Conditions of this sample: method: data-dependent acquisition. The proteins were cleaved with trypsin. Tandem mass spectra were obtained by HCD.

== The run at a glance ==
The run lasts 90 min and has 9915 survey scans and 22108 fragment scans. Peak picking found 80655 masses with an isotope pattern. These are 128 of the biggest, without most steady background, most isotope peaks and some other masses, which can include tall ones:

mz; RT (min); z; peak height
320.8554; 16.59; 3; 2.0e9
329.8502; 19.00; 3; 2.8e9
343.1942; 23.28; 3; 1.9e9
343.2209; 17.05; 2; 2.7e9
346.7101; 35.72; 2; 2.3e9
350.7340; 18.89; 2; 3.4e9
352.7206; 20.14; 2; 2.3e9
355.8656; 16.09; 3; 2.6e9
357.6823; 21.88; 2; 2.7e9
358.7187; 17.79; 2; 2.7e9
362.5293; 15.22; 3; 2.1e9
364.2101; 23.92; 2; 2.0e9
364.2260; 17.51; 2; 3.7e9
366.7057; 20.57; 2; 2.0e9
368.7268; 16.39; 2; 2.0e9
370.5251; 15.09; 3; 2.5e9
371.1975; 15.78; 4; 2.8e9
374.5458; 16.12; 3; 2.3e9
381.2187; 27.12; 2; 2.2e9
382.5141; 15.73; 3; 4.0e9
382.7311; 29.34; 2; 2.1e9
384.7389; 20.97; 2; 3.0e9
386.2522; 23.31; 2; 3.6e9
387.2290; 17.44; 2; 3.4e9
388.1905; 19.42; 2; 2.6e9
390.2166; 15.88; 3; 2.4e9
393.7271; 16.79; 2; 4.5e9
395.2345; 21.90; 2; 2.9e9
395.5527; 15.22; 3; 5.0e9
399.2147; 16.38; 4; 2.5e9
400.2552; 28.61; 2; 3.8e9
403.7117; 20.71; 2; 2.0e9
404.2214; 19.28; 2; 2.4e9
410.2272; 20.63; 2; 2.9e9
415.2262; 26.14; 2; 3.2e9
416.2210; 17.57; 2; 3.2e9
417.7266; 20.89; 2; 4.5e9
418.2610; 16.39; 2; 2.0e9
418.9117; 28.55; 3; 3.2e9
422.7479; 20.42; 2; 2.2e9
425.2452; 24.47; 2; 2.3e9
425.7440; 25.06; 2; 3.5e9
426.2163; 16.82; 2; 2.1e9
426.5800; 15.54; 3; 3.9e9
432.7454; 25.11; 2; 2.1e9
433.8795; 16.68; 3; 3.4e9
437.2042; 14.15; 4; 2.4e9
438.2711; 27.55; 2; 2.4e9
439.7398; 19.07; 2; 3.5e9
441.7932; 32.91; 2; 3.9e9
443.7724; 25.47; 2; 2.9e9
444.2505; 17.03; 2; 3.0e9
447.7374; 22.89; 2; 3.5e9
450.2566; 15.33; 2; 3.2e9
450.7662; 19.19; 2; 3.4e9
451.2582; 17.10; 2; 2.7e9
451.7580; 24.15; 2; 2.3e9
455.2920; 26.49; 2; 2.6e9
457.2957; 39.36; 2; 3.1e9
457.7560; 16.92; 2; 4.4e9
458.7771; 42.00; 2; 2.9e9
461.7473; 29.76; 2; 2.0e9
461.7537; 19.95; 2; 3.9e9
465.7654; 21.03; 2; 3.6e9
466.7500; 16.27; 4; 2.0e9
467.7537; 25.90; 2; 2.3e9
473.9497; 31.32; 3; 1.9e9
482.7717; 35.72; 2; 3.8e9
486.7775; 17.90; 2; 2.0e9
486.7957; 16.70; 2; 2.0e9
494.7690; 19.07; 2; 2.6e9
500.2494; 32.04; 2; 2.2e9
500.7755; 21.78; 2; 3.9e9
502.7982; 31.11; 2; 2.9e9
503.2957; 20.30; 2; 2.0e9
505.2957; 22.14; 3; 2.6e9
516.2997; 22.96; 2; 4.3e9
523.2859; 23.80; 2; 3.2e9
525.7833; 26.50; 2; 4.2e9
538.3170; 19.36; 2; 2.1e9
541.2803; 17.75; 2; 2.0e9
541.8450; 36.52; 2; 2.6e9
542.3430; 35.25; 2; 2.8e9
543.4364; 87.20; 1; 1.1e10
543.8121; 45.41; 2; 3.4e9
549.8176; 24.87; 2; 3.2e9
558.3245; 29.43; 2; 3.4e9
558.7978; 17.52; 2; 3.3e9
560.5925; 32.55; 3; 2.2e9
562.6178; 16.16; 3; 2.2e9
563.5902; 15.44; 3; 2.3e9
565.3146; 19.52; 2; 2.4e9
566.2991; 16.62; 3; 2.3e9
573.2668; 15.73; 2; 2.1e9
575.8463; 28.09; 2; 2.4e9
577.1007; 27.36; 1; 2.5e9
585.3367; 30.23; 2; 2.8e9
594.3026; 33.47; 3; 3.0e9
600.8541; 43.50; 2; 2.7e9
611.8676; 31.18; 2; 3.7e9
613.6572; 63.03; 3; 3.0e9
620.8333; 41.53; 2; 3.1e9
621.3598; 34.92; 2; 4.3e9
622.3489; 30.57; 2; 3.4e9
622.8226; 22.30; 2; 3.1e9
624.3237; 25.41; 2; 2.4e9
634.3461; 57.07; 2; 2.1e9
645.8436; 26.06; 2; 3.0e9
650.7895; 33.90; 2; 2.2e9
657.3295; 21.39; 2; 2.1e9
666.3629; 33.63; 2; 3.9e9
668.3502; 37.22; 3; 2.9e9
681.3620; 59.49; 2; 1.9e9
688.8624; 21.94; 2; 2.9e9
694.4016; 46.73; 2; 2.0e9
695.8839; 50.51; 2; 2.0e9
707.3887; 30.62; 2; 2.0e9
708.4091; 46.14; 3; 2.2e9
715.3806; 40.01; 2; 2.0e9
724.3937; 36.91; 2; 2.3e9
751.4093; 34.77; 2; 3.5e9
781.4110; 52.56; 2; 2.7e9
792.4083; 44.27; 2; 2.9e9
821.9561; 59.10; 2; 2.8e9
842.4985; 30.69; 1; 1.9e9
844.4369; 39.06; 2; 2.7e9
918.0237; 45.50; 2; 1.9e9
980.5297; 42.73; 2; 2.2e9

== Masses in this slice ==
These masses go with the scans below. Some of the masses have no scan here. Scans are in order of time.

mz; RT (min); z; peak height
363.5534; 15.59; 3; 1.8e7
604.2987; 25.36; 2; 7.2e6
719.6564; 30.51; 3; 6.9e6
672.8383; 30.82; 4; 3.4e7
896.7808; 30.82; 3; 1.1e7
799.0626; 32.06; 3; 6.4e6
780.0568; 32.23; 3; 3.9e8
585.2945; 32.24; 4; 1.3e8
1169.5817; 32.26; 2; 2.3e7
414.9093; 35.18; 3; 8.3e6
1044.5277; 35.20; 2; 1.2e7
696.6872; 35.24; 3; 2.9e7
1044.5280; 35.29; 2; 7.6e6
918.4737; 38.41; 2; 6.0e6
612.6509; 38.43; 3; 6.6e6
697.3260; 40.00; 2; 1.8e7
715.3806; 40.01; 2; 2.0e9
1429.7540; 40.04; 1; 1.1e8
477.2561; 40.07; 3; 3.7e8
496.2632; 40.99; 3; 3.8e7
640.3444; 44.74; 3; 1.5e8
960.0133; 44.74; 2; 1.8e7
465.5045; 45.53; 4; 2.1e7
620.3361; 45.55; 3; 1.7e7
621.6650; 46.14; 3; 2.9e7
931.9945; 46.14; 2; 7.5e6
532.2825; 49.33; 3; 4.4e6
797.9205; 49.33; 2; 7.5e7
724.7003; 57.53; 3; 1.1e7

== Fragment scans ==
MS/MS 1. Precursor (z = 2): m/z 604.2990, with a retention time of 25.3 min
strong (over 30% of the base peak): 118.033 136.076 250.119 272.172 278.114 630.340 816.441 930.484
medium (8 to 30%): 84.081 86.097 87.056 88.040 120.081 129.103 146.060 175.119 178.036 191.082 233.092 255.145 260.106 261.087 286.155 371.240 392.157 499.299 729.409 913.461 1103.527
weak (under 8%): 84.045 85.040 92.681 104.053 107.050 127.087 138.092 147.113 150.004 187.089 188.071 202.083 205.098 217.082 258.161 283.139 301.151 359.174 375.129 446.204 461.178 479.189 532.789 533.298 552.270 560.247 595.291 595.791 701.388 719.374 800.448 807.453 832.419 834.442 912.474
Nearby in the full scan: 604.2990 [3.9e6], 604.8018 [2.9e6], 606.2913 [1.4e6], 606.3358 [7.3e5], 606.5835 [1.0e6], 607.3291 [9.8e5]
Peak labels: y1 (175.119), y2 (272.172), y3 (371.240), y4 (499.299), y5 (630.340), y6 (729.409), y7 (816.441), y8 (930.484), b2 (278.114), b3 (392.157), b4 (479.189), y2-NH3 (255.145), y8-H2O (912.474), y8-NH3 (913.461), b2-H2O (260.106), b2-NH3 (261.087), b3-NH3 (375.129), b4-H2O (461.178), b5-H2O (560.247), a1 (87.056), a2 (250.119), parent-H2O^2 (595.291), parent-NH3^2 (595.791), internal NS (202.083), internal NSV-H2O (283.139), internal NSV (301.151), internal VMQ (359.174), internal SVMQ (446.204), imm Q-NH3 (84.045), imm M (104.053), imm Y (136.076)
Best hit: NYNSVMQVPR (confidence 0.99)

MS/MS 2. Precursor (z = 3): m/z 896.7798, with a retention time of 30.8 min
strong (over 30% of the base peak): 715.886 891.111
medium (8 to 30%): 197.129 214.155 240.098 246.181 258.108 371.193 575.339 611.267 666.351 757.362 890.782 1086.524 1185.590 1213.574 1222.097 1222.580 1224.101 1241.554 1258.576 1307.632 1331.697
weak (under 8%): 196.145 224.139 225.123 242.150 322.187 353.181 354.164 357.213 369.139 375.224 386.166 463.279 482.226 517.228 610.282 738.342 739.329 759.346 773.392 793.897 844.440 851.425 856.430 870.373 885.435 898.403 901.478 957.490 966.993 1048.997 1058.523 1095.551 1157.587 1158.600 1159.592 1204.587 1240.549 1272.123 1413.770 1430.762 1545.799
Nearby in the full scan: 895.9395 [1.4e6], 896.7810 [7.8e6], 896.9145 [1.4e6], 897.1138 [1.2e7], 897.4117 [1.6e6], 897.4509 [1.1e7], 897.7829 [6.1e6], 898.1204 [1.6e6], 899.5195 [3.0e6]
Peak labels: y2 (246.181), y3 (375.224), y5 (575.339), y8 (844.440), y12 (1331.697), y12^2 (666.351), y13 (1430.762), y13^2 (715.886), y14 (1545.799), y14^2 (773.392), y16^2 (901.478), y17^2 (966.993), y19^2 (1095.551), y21^2 (1224.101), b2 (242.150), b3 (371.193), b10 (1258.576), b21^2 (1222.097), y3-H2O (357.213), y22-NH3^2 (1272.123), b2-H2O (224.139), b2-NH3 (225.123), b3-H2O (353.181), b3-NH3 (354.164), b4-NH3 (482.226), b5-H2O (610.282), b5-NH3 (611.267), b6-H2O (738.342), b6-NH3 (739.329), b7-NH3 (870.373), b10-H2O (1240.549), b10-NH3 (1241.554), b18-NH3^2 (1048.997), b21-NH3^2 (1213.574), a2 (214.155), parent-H2O^3 (890.782), parent-NH3^3 (891.111), internal VP (197.129), internal EQ-H2O (240.098), internal EQ (258.108), internal QEQ (386.166)
Best hit: QLEQEQMKQDVPSFRPGDTVEVK (confidence 0.99)

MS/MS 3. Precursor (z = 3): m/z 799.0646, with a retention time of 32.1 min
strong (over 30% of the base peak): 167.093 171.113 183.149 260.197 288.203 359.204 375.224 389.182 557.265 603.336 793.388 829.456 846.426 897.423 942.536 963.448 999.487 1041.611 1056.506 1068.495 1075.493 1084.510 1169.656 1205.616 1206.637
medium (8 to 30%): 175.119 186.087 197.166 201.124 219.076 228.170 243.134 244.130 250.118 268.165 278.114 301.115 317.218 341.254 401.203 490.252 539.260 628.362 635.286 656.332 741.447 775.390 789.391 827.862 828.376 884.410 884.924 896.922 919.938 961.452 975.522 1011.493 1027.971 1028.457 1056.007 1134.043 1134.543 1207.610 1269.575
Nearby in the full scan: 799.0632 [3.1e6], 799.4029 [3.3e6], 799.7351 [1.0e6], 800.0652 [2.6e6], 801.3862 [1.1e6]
Peak labels: y2 (260.197), y3 (375.224), y4 (490.252), y5 (603.336), y7 (789.391), y8 (846.426), y9 (961.452), y10 (1075.493), y11 (1269.575), y11^2 (635.286), y15^2 (827.862), y16^2 (884.410), y17^2 (919.938), y18^2 (963.448), y19^2 (1027.971), y20^2 (1084.510), y21^2 (1134.043), b2 (228.170), b3 (341.254), b6 (628.362), b7 (741.447), b14^2 (775.390), b17^2 (896.922), b20^2 (1068.495), parent-NH3^3 (793.388), internal LESA (401.203), b17^2 isotope (897.423), y21^2 isotope (1134.543)
Best hit: KVLESAIANAEH(+57.02)NDGADIDDLK (confidence 0.75)

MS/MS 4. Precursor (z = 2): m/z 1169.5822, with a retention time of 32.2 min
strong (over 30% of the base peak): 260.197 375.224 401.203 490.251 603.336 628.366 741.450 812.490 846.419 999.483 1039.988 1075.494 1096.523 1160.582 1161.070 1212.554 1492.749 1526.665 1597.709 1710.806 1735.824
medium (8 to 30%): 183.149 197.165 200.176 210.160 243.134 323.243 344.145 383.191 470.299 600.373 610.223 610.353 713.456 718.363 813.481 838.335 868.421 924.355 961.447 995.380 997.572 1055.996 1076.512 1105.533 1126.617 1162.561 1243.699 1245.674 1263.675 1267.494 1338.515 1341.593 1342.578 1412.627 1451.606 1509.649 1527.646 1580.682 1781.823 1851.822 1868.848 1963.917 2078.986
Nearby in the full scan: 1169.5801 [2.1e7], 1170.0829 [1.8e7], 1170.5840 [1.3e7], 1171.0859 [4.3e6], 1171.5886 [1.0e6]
Peak labels: y2 (260.197), y3 (375.224), y4 (490.251), y5 (603.336), y6 (718.363), y8 (846.419), y9 (961.447), y10 (1075.494), y11 (1212.554), y12 (1341.593), y13 (1412.627), y14 (1526.665), y15 (1597.709), y16 (1710.806), y17 (1781.823), y18 (1868.848), y20^2 (1055.996), y21^2 (1105.533), b4 (470.299), b6 (628.366), b7 (741.450), b8 (812.490), b10 (997.572), b11 (1126.617), b12 (1263.675), b14 (1492.749), b17 (1735.824), b17^2 (868.421), b19 (1963.917), b20 (2078.986), b20^2 (1039.988), b21^2 (1096.523), y14-NH3 (1509.649), y15-NH3 (1580.682), y18-NH3 (1851.822), b2-H2O (210.160), b3-H2O (323.243), b6-H2O (610.353), b12-H2O (1245.674), a2 (200.176), a6 (600.373), a7 (713.456), parent-H2O^2 (1160.582), parent-NH3^2 (1161.070), internal LE (243.134), internal DID (344.145), internal LESA (401.203)
Best hit: KVLESAIANAEHNDGADIDDLK (confidence 0.99)

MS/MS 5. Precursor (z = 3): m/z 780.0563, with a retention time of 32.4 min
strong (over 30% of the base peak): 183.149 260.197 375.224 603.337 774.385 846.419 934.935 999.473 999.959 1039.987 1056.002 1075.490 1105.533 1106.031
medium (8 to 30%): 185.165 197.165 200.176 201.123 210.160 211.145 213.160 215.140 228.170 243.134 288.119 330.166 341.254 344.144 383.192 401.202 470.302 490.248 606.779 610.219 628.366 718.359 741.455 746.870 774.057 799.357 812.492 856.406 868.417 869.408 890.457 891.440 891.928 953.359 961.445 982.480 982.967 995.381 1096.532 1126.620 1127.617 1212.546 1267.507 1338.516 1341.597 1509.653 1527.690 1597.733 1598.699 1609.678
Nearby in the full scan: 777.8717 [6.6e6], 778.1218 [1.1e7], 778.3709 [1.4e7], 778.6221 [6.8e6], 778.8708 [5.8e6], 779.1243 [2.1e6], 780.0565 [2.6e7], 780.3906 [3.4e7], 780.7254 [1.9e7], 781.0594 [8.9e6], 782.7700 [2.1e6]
Same neutral mass as scan 4, at another charge and at about the same time. The peaks in common include scan 4's y8, y9, y10, y11, y12, y15, y20^2 and y21^2.
Peak labels: y2 (260.197), y3 (375.224), y4 (490.248), y5 (603.337), y6 (718.359), y8 (846.419), y9 (961.445), y10 (1075.490), y11 (1212.546), y11^2 (606.779), y12 (1341.597), y15 (1597.733), y15^2 (799.357), y18^2 (934.935), y19^2 (999.473), y20^2 (1056.002), y21^2 (1105.533), b2 (228.170), b3 (341.254), b4 (470.302), b6 (628.366), b7 (741.455), b8 (812.492), b11 (1126.620), b14^2 (746.870), b17^2 (868.417), b19^2 (982.480), b20^2 (1039.987), b21^2 (1096.532), y14-NH3 (1509.653), b2-H2O (210.160), b2-NH3 (211.145), a2 (200.176), parent-H2O^3 (774.057), parent-NH3^3 (774.385), internal VL-CO (185.165), internal VL (213.160), internal LE-CO (215.140), internal LE (243.134), internal ESA (288.119), internal LES (330.166), internal DID (344.144), internal LESA (401.202), y21^2 isotope (1106.031), b11 isotope (1127.617)
Best hit: KVLESAIANAEHNDGADIDDLK (confidence 0.99)

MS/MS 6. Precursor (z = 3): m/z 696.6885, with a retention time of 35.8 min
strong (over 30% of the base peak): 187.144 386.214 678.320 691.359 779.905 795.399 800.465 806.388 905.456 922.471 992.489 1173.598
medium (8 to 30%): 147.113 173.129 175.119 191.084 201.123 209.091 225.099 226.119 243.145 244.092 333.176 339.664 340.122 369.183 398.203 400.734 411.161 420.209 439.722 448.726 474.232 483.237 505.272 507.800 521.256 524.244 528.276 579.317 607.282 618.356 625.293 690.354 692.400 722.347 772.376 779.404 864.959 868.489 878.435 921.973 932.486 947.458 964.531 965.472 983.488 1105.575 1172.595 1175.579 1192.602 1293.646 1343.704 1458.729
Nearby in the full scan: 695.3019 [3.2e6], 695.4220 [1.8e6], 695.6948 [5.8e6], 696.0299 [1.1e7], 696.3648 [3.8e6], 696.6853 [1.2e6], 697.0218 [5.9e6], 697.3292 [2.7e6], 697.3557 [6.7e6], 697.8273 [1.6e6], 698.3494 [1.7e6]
Peak labels: y1 (147.113), y3 (333.176), y4 (420.209), y5 (521.256), y6 (691.359), y7 (806.388), y8 (905.456), y9 (992.489), y10 (1105.575), y11 (1192.602), y12 (1293.646), y18^2 (932.486), b2 (225.099), b3 (340.122), b4 (411.161), b5 (524.244), b6 (625.293), b8 (795.399), b8^2 (398.203), b9^2 (448.726), b10 (983.488), b17^2 (878.435), y11-NH3 (1175.579), b6-H2O (607.282), b7-H2O (678.320), b7-H2O^2 (339.664), b9-H2O^2 (439.722), b10-H2O (965.472), b10-H2O^2 (483.237), internal VT-CO (173.129), internal VT (201.123)
Best hit: SHDALTAVTSLSVDK(+42.01)TSGEK (confidence 0.90)

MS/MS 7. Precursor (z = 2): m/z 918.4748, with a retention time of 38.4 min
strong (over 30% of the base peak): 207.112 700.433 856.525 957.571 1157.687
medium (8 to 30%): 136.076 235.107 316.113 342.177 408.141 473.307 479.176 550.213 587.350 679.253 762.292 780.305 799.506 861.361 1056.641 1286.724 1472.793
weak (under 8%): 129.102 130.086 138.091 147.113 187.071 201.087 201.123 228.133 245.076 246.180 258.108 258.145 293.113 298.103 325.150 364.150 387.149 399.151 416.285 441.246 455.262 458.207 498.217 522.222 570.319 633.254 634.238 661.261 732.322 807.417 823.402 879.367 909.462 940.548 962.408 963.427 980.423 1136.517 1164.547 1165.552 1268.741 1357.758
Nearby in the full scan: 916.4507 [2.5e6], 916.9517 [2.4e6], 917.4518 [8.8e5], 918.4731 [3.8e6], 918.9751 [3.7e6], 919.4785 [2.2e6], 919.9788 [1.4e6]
Peak labels: y1 (147.113), y2 (246.180), y3 (416.285), y4 (473.307), y5 (587.350), y6 (700.433), y7 (799.506), y8 (856.525), y9 (957.571), y10 (1056.641), y11 (1157.687), y12 (1286.724), y13 (1357.758), y14 (1472.793), b2 (235.107), b3 (364.150), b4 (479.176), b5 (550.213), b6 (679.253), b7 (780.305), b8 (879.367), b9 (980.423), b11 (1136.517), y1-H2O (129.102), y1-NH3 (130.086), y5-NH3 (570.319), y9-NH3 (940.548), b7-H2O (762.292), b8-H2O (861.361), b9-H2O (962.408), a2 (207.112), a5 (522.222), parent-H2O^2 (909.462), internal DA (187.071), internal AE (201.087), internal TV (201.123), internal IN (228.133), internal ED (245.076), internal VTG (258.145), internal YE (293.113), internal EDA-H2O (298.103), internal EDA (316.113), internal NGK(+42.01) (342.177), internal YED (408.141), internal NGK(+42.01)V (441.246), internal INGK(+42.01) (455.262), imm Y (136.076)
Best hit: AYEDAETVTGVINGK(+42.01)VK (confidence 0.90)

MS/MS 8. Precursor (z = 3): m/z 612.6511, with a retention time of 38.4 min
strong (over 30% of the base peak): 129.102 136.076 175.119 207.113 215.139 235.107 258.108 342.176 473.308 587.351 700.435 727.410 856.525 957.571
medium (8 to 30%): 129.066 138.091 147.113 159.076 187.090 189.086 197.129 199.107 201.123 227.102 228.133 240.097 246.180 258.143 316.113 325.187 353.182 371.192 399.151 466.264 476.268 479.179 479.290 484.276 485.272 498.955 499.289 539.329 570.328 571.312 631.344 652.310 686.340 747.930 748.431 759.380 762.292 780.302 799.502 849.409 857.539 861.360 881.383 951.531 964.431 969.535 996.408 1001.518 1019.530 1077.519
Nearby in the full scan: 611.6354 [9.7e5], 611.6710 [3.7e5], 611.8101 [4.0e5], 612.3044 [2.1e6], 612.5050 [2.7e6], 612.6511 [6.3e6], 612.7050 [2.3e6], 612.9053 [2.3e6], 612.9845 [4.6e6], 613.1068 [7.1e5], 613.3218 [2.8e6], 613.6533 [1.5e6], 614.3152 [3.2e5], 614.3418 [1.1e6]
Same neutral mass as scan 7, at another charge and at about the same time. Recurring here: that scan's y1, y2, y4, y5, y6, y7, y8 and y9.
Peak labels: y1 (147.113), y2 (246.180), y4 (473.308), y5 (587.351), y6 (700.435), y7 (799.502), y8 (856.525), y9 (957.571), y9^2 (479.290), b2 (235.107), b4 (479.179), b7 (780.302), y1-H2O (129.102), y5-NH3 (570.328), b7-H2O (762.292), b8-H2O (861.360), a2 (207.113), internal TG (159.076), internal TV (201.123), internal IN (228.133), internal VTG (258.143), internal EDA (316.113), internal NGK(+42.01) (342.176), imm Y (136.076)
Best hit: AYEDAETVTGVINGK(+42.01)VK (confidence 0.90)

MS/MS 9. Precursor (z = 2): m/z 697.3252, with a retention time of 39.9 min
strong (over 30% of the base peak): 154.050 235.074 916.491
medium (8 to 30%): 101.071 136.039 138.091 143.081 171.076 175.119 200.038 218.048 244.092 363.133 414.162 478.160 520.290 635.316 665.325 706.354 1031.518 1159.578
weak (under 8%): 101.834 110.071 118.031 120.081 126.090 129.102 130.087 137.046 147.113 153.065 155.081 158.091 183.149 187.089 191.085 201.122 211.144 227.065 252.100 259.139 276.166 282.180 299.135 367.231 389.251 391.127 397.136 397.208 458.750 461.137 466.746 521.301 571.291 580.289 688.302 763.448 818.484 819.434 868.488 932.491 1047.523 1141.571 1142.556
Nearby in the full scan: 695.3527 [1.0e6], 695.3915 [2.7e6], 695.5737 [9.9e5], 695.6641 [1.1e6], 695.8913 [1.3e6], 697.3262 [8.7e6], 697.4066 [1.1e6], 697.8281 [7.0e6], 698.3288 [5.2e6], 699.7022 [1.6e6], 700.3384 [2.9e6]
Peak labels: y1 (175.119), y2 (276.166), y3 (389.251), y4 (520.290), y5 (635.316), y6 (706.354), y7 (819.434), y8 (916.491), y8^2 (458.750), y9 (1031.518), y10 (1159.578), y10^2 (580.289), b2 (235.074), b3 (363.133), b4 (478.160), b6 (688.302), y1-NH3 (158.091), y2-NH3 (259.139), y10-H2O (1141.571), y10-NH3 (1142.556), y10-H2O^2 (571.291), b2-CH4SO (171.076), b3-CH4SO (299.135), b4-CH4SO (414.162), b4-NH3 (461.137), parent-CH4SO^2 (665.325), internal PI-CO (183.149), internal PI (211.144), internal QD (244.092), internal PIA (282.180), internal M(+15.99)QD (391.127), internal DPIA (397.208), imm Q (101.071)
Best hit: SM(+15.99)QDPIADMLTR (confidence 0.99)

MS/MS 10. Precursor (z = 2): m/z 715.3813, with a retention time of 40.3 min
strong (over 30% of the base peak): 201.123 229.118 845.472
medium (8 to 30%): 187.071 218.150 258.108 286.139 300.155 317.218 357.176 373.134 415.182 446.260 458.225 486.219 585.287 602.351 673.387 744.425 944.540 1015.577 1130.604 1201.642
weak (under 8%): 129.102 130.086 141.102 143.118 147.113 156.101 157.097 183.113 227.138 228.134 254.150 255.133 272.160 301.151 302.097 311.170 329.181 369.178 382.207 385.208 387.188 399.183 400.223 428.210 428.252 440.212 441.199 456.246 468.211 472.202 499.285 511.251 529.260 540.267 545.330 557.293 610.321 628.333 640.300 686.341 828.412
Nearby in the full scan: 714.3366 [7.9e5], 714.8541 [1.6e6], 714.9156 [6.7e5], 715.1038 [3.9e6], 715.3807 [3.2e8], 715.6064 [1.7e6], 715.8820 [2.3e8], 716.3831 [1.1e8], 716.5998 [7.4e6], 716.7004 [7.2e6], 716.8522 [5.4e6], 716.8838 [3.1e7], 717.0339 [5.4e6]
Peak labels: y1 (147.113), y2 (218.150), y3 (317.218), y4 (446.260), y5 (545.330), y6 (602.351), y7 (673.387), y8 (744.425), y9 (845.472), y10 (944.540), y11 (1015.577), y12 (1130.604), y13 (1201.642), b2 (229.118), b3 (300.155), b4 (415.182), b5 (486.219), b6 (585.287), b7 (686.341), b9 (828.412), y1-H2O (129.102), y1-NH3 (130.086), y4-H2O (428.252), y11-H2O^2 (499.285), y12-NH3^2 (557.293), b5-H2O (468.211), a2 (201.123), a3 (272.160), a4 (387.188), a5 (458.225), internal GV (157.097), internal AD (187.071), internal AGV (228.134), internal ADA (258.108), internal DAV (286.139), internal TAAG (301.151), internal ADAV (357.176), internal GVEV (385.208)
Best hit: DIADAVTAAGVEVAK (confidence 0.99)

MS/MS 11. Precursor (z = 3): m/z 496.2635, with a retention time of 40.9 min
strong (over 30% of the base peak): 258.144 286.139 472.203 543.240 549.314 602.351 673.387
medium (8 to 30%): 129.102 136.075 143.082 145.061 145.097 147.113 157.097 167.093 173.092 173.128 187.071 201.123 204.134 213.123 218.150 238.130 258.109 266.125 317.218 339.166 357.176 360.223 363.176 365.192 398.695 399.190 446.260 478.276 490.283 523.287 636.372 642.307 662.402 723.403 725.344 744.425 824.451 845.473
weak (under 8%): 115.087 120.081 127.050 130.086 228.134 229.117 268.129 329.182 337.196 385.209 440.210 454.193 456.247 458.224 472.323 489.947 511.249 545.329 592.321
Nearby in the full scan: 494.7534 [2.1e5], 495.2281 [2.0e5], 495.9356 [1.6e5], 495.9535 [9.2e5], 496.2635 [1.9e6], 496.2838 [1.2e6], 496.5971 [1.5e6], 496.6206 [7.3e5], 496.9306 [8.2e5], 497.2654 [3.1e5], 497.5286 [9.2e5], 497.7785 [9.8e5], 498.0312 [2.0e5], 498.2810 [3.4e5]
Against scan 10, the neutral mass is about 57.02 Da heavier. Shared peaks include scan 10's y2, y3, y4, y5, y6, y7, y8 and y9. Shifted by that mass: that scan's b2 to 286.139, b3 to 357.176, b4 to 472.203, b5 to 543.240, b6 to 642.307.
Peak labels: y1 (147.113), y2 (218.150), y3 (317.218), y4 (446.260), y5 (545.329), y6 (602.351), y7 (673.387), y7^2 (337.196), y8 (744.425), y9 (845.473), b2 (286.139), b3 (357.176), b4 (472.203), b5 (543.240), b6 (642.307), y1-H2O (129.102), y1-NH3 (130.086), y2-NH3 (201.123), y13-H2O^2 (592.321), b2-H2O (268.129), b3-H2O (339.166), b4-H2O (454.193), b7-H2O (725.344), a1 (145.061), a2 (258.144), a3 (329.182), internal AA-CO (115.087), internal AA (143.082), internal TA-CO (145.097), internal GV (157.097), internal TA (173.092), internal AD (187.071), internal AGV (228.134), internal VE (229.117), internal ADA (258.109), internal GVEV (385.209)
Best hit: (+57.02)-DIADAVTAAGVEVAK (confidence 0.55) / D(+57.02)IADAVTAAGVEVAK (confidence 0.15)
Positional isomers that this scan does not fully resolve.

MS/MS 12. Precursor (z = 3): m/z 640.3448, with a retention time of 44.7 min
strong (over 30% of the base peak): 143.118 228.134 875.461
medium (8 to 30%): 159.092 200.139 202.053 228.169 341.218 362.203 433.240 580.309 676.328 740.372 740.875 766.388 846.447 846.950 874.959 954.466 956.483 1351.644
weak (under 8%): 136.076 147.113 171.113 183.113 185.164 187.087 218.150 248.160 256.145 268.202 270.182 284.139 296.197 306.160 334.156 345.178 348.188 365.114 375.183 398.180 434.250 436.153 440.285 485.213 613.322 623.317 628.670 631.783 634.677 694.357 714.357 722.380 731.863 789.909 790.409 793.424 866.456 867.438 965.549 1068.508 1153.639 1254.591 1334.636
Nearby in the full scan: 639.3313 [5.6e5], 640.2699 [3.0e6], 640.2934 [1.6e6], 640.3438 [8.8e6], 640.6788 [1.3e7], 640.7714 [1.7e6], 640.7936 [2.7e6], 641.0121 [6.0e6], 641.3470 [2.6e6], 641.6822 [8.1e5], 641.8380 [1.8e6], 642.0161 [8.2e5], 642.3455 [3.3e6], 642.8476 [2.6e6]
Peak labels: y1 (147.113), y2 (248.160), y3 (362.203), y4 (433.240), y5 (580.309), y6 (766.388), y7 (867.438), y8 (954.466), y9 (1068.508), y10 (1254.591), y11 (1351.644), y11^2 (676.328), y12^2 (740.372), y13^2 (789.909), y14^2 (846.447), y15^2 (874.959), b1 (171.113), b2 (228.134), b3 (341.218), b4 (440.285), b8 (965.549), b10 (1153.639), y3-NH3 (345.178), y6-NH3^2 (375.183), y12-NH3^2 (731.863), a1 (143.118), a2 (200.139), internal VK (228.169), internal PW-CO (256.145), internal GIV (270.182), internal PW (284.139), internal WF-CO (306.160), internal WF (334.156), internal PWN (398.180), internal PWNS (485.213), imm W (159.092), y12^2 isotope (740.875), y13^2 isotope (790.409), y14^2 isotope (846.950), y15^2 isotope (875.461)
Best hit: (+57.02)-LGIVKPWNSTWFANTK (confidence 0.85)

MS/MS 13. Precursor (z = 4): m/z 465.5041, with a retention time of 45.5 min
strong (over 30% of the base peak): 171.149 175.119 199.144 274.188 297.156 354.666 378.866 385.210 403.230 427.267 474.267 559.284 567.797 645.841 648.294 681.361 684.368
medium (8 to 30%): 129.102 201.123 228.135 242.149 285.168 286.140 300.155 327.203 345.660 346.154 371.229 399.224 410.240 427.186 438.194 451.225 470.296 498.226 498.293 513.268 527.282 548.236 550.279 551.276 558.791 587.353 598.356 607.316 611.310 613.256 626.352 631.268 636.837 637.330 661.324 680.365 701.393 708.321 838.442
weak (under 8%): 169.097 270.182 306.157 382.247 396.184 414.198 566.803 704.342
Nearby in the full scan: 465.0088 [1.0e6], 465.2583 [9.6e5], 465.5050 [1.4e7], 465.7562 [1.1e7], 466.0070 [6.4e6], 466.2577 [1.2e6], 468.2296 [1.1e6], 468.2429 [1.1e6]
Peak labels: y1 (175.119), y2 (274.188), y3 (427.186), y4 (498.226), y5 (611.310), y5^2 (306.157), y7 (838.442), y10^2 (567.797), y12^2 (645.841), y13^2 (681.361), b2 (199.144), b3 (270.182), b4 (385.210), b5 (498.293), b7 (626.352), y5-H2O^2 (297.156), y6-NH3 (708.321), y6-NH3^2 (354.666), y10-H2O^2 (558.791), y10-NH3^2 (559.284), y12-H2O^2 (636.837), y12-NH3^2 (637.330), a2 (171.149), a5 (470.296), a7 (598.356), internal PA (169.097), internal IN (228.135), internal QI (242.149), internal VAD (286.140), internal ADI (300.155), internal VADI (399.224), internal PAQI (410.240)
Best hit: VVADIAGVPAQINIAEVR and an aluminium ion in place of three protons (+23.958 Da), position not fixed by the fragments (confidence 0.90)

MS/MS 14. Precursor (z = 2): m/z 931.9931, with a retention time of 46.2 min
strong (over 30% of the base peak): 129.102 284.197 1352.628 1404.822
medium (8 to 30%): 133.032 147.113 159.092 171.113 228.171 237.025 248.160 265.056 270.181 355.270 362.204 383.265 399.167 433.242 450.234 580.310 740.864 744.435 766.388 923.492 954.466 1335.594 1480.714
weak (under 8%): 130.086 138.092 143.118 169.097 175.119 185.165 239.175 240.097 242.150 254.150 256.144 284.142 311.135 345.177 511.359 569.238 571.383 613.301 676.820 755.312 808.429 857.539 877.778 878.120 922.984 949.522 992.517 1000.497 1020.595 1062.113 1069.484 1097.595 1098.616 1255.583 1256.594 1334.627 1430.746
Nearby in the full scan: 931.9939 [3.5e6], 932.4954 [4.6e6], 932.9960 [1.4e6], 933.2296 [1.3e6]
Against scan 12, this peptide measures about 56.04 Da lighter. Recurring here: that scan's y1, y2, y3, y4, y5, y6 and y8. Moved by the same mass: scan 12's b10 to 1097.595.
Peak labels: y1 (147.113), y2 (248.160), y3 (362.204), y4 (433.242), y5 (580.310), y6 (766.388), y8 (954.466), y9 (1069.484), y10 (1255.583), y11 (1352.628), y11^2 (676.820), y12 (1480.714), y12^2 (740.864), b2 (171.113), b3 (284.197), b4 (383.265), b5 (511.359), b10 (1097.595), b12 (1430.746), y1-H2O (129.102), y1-NH3 (130.086), y3-NH3 (345.177), y11-H2O (1334.627), y11-NH3 (1335.594), a2 (143.118), a4 (355.270), parent-H2O^2 (922.984), parent-NH3^2 (923.492), internal VK (228.171), internal GIV (270.181), internal PWN(+0.98) (399.167), imm W (159.092), y10 isotope (1256.594)
Best hit: LGIVKPWN(+0.98)STWFANTK (confidence 0.98)

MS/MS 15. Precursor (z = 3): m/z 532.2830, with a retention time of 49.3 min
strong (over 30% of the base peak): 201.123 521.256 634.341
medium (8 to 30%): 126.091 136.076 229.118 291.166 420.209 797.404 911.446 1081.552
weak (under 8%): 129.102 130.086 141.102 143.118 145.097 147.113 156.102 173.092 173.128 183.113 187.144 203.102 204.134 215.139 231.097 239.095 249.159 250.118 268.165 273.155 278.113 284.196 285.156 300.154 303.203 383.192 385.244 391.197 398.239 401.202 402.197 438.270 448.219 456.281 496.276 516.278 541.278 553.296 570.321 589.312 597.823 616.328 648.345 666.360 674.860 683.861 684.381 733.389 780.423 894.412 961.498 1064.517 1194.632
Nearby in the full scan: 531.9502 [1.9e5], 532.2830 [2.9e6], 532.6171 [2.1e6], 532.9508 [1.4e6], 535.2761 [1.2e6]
Peak labels: y1 (147.113), y2 (204.134), y3 (291.166), y4 (420.209), y5 (521.256), y6 (634.341), y7 (797.404), y8 (911.446), y9 (1081.552), y9^2 (541.278), y10 (1194.632), y10^2 (597.823), y11^2 (648.345), y12^2 (683.861), b2 (229.118), b3 (300.154), b4 (401.202), b8 (961.498), y1-H2O (129.102), y1-NH3 (130.086), y3-H2O (273.155), y4-H2O (402.197), y6-H2O (616.328), y8-NH3 (894.412), y9-NH3 (1064.517), y10-NH3^2 (589.312), y12-H2O^2 (674.860), b4-H2O (383.192), b5-H2O (496.276), b7-H2O (780.423), a2 (201.123), internal AT-CO (145.097), internal AT (173.092), internal TL-CO (187.144), internal TE-CO (203.102), internal TL (215.139), internal TE (231.097), internal NY-CO (250.118), internal NY (278.113), internal LK(+42.01) (284.196), internal K(+42.01)N (285.156), internal TLK(+42.01) (385.244), internal NYI (391.197), internal LK(+42.01)N (398.239), internal K(+42.01)NY (448.219), internal ATLK(+42.01) (456.281), imm K(ac)-NH3 (126.091), imm Y (136.076), imm K(ac) (143.118)
Best hit: DIATLK(+42.01)NYITESGK (confidence 0.90)

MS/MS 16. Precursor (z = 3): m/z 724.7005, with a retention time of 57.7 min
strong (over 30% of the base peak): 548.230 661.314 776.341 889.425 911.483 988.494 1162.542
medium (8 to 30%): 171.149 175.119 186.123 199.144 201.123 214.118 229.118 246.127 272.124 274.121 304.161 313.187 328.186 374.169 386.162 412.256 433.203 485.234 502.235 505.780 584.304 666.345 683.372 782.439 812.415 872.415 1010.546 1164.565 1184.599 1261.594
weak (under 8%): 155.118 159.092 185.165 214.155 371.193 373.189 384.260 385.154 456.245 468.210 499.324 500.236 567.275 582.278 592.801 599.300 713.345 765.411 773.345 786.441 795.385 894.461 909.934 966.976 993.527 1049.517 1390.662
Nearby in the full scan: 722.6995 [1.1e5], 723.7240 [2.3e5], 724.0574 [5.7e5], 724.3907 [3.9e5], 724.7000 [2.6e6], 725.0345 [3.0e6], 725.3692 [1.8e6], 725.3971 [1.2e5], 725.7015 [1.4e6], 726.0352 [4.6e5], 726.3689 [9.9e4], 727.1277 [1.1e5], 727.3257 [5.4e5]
Peak labels: nothing assigned
Best hit: unknown

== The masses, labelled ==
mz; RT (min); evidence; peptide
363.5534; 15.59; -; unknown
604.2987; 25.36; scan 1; NYNSVMQVPR
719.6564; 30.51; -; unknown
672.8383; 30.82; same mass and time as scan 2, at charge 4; QLEQEQMKQDVPSFRPGDTVEVK
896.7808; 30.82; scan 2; QLEQEQMKQDVPSFRPGDTVEVK
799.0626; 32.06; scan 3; KVLESAIANAEH(+57.02)NDGADIDDLK (uncertain)
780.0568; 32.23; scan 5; KVLESAIANAEHNDGADIDDLK
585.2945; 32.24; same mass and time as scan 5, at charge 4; KVLESAIANAEHNDGADIDDLK
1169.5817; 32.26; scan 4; KVLESAIANAEHNDGADIDDLK
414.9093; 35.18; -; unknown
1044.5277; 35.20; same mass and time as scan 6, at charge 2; SHDALTAVTSLSVDK(+42.01)TSGEK
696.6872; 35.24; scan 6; SHDALTAVTSLSVDK(+42.01)TSGEK
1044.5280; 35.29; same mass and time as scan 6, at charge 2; SHDALTAVTSLSVDK(+42.01)TSGEK
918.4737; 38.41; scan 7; AYEDAETVTGVINGK(+42.01)VK
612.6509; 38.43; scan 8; AYEDAETVTGVINGK(+42.01)VK
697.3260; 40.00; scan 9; SM(+15.99)QDPIADMLTR
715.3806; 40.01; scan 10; DIADAVTAAGVEVAK
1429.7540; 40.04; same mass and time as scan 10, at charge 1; DIADAVTAAGVEVAK
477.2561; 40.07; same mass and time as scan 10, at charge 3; DIADAVTAAGVEVAK
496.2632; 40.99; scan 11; (+57.02)-DIADAVTAAGVEVAK (uncertain)
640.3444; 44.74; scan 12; (+57.02)-LGIVKPWNSTWFANTK
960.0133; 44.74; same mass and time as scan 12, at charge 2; (+57.02)-LGIVKPWNSTWFANTK
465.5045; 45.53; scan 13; VVADIAGVPAQINIAEVR with an aluminium ion in place of three protons (+23.958 Da) (unlocalised)
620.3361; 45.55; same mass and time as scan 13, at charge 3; VVADIAGVPAQINIAEVR + an aluminium ion in place of three protons (+23.958 Da) (site open)
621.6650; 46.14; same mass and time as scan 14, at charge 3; LGIVKPWN(+0.98)STWFANTK
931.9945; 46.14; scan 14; LGIVKPWN(+0.98)STWFANTK
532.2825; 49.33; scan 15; DIATLK(+42.01)NYITESGK
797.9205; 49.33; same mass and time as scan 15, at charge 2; DIATLK(+42.01)NYITESGK
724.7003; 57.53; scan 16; unknown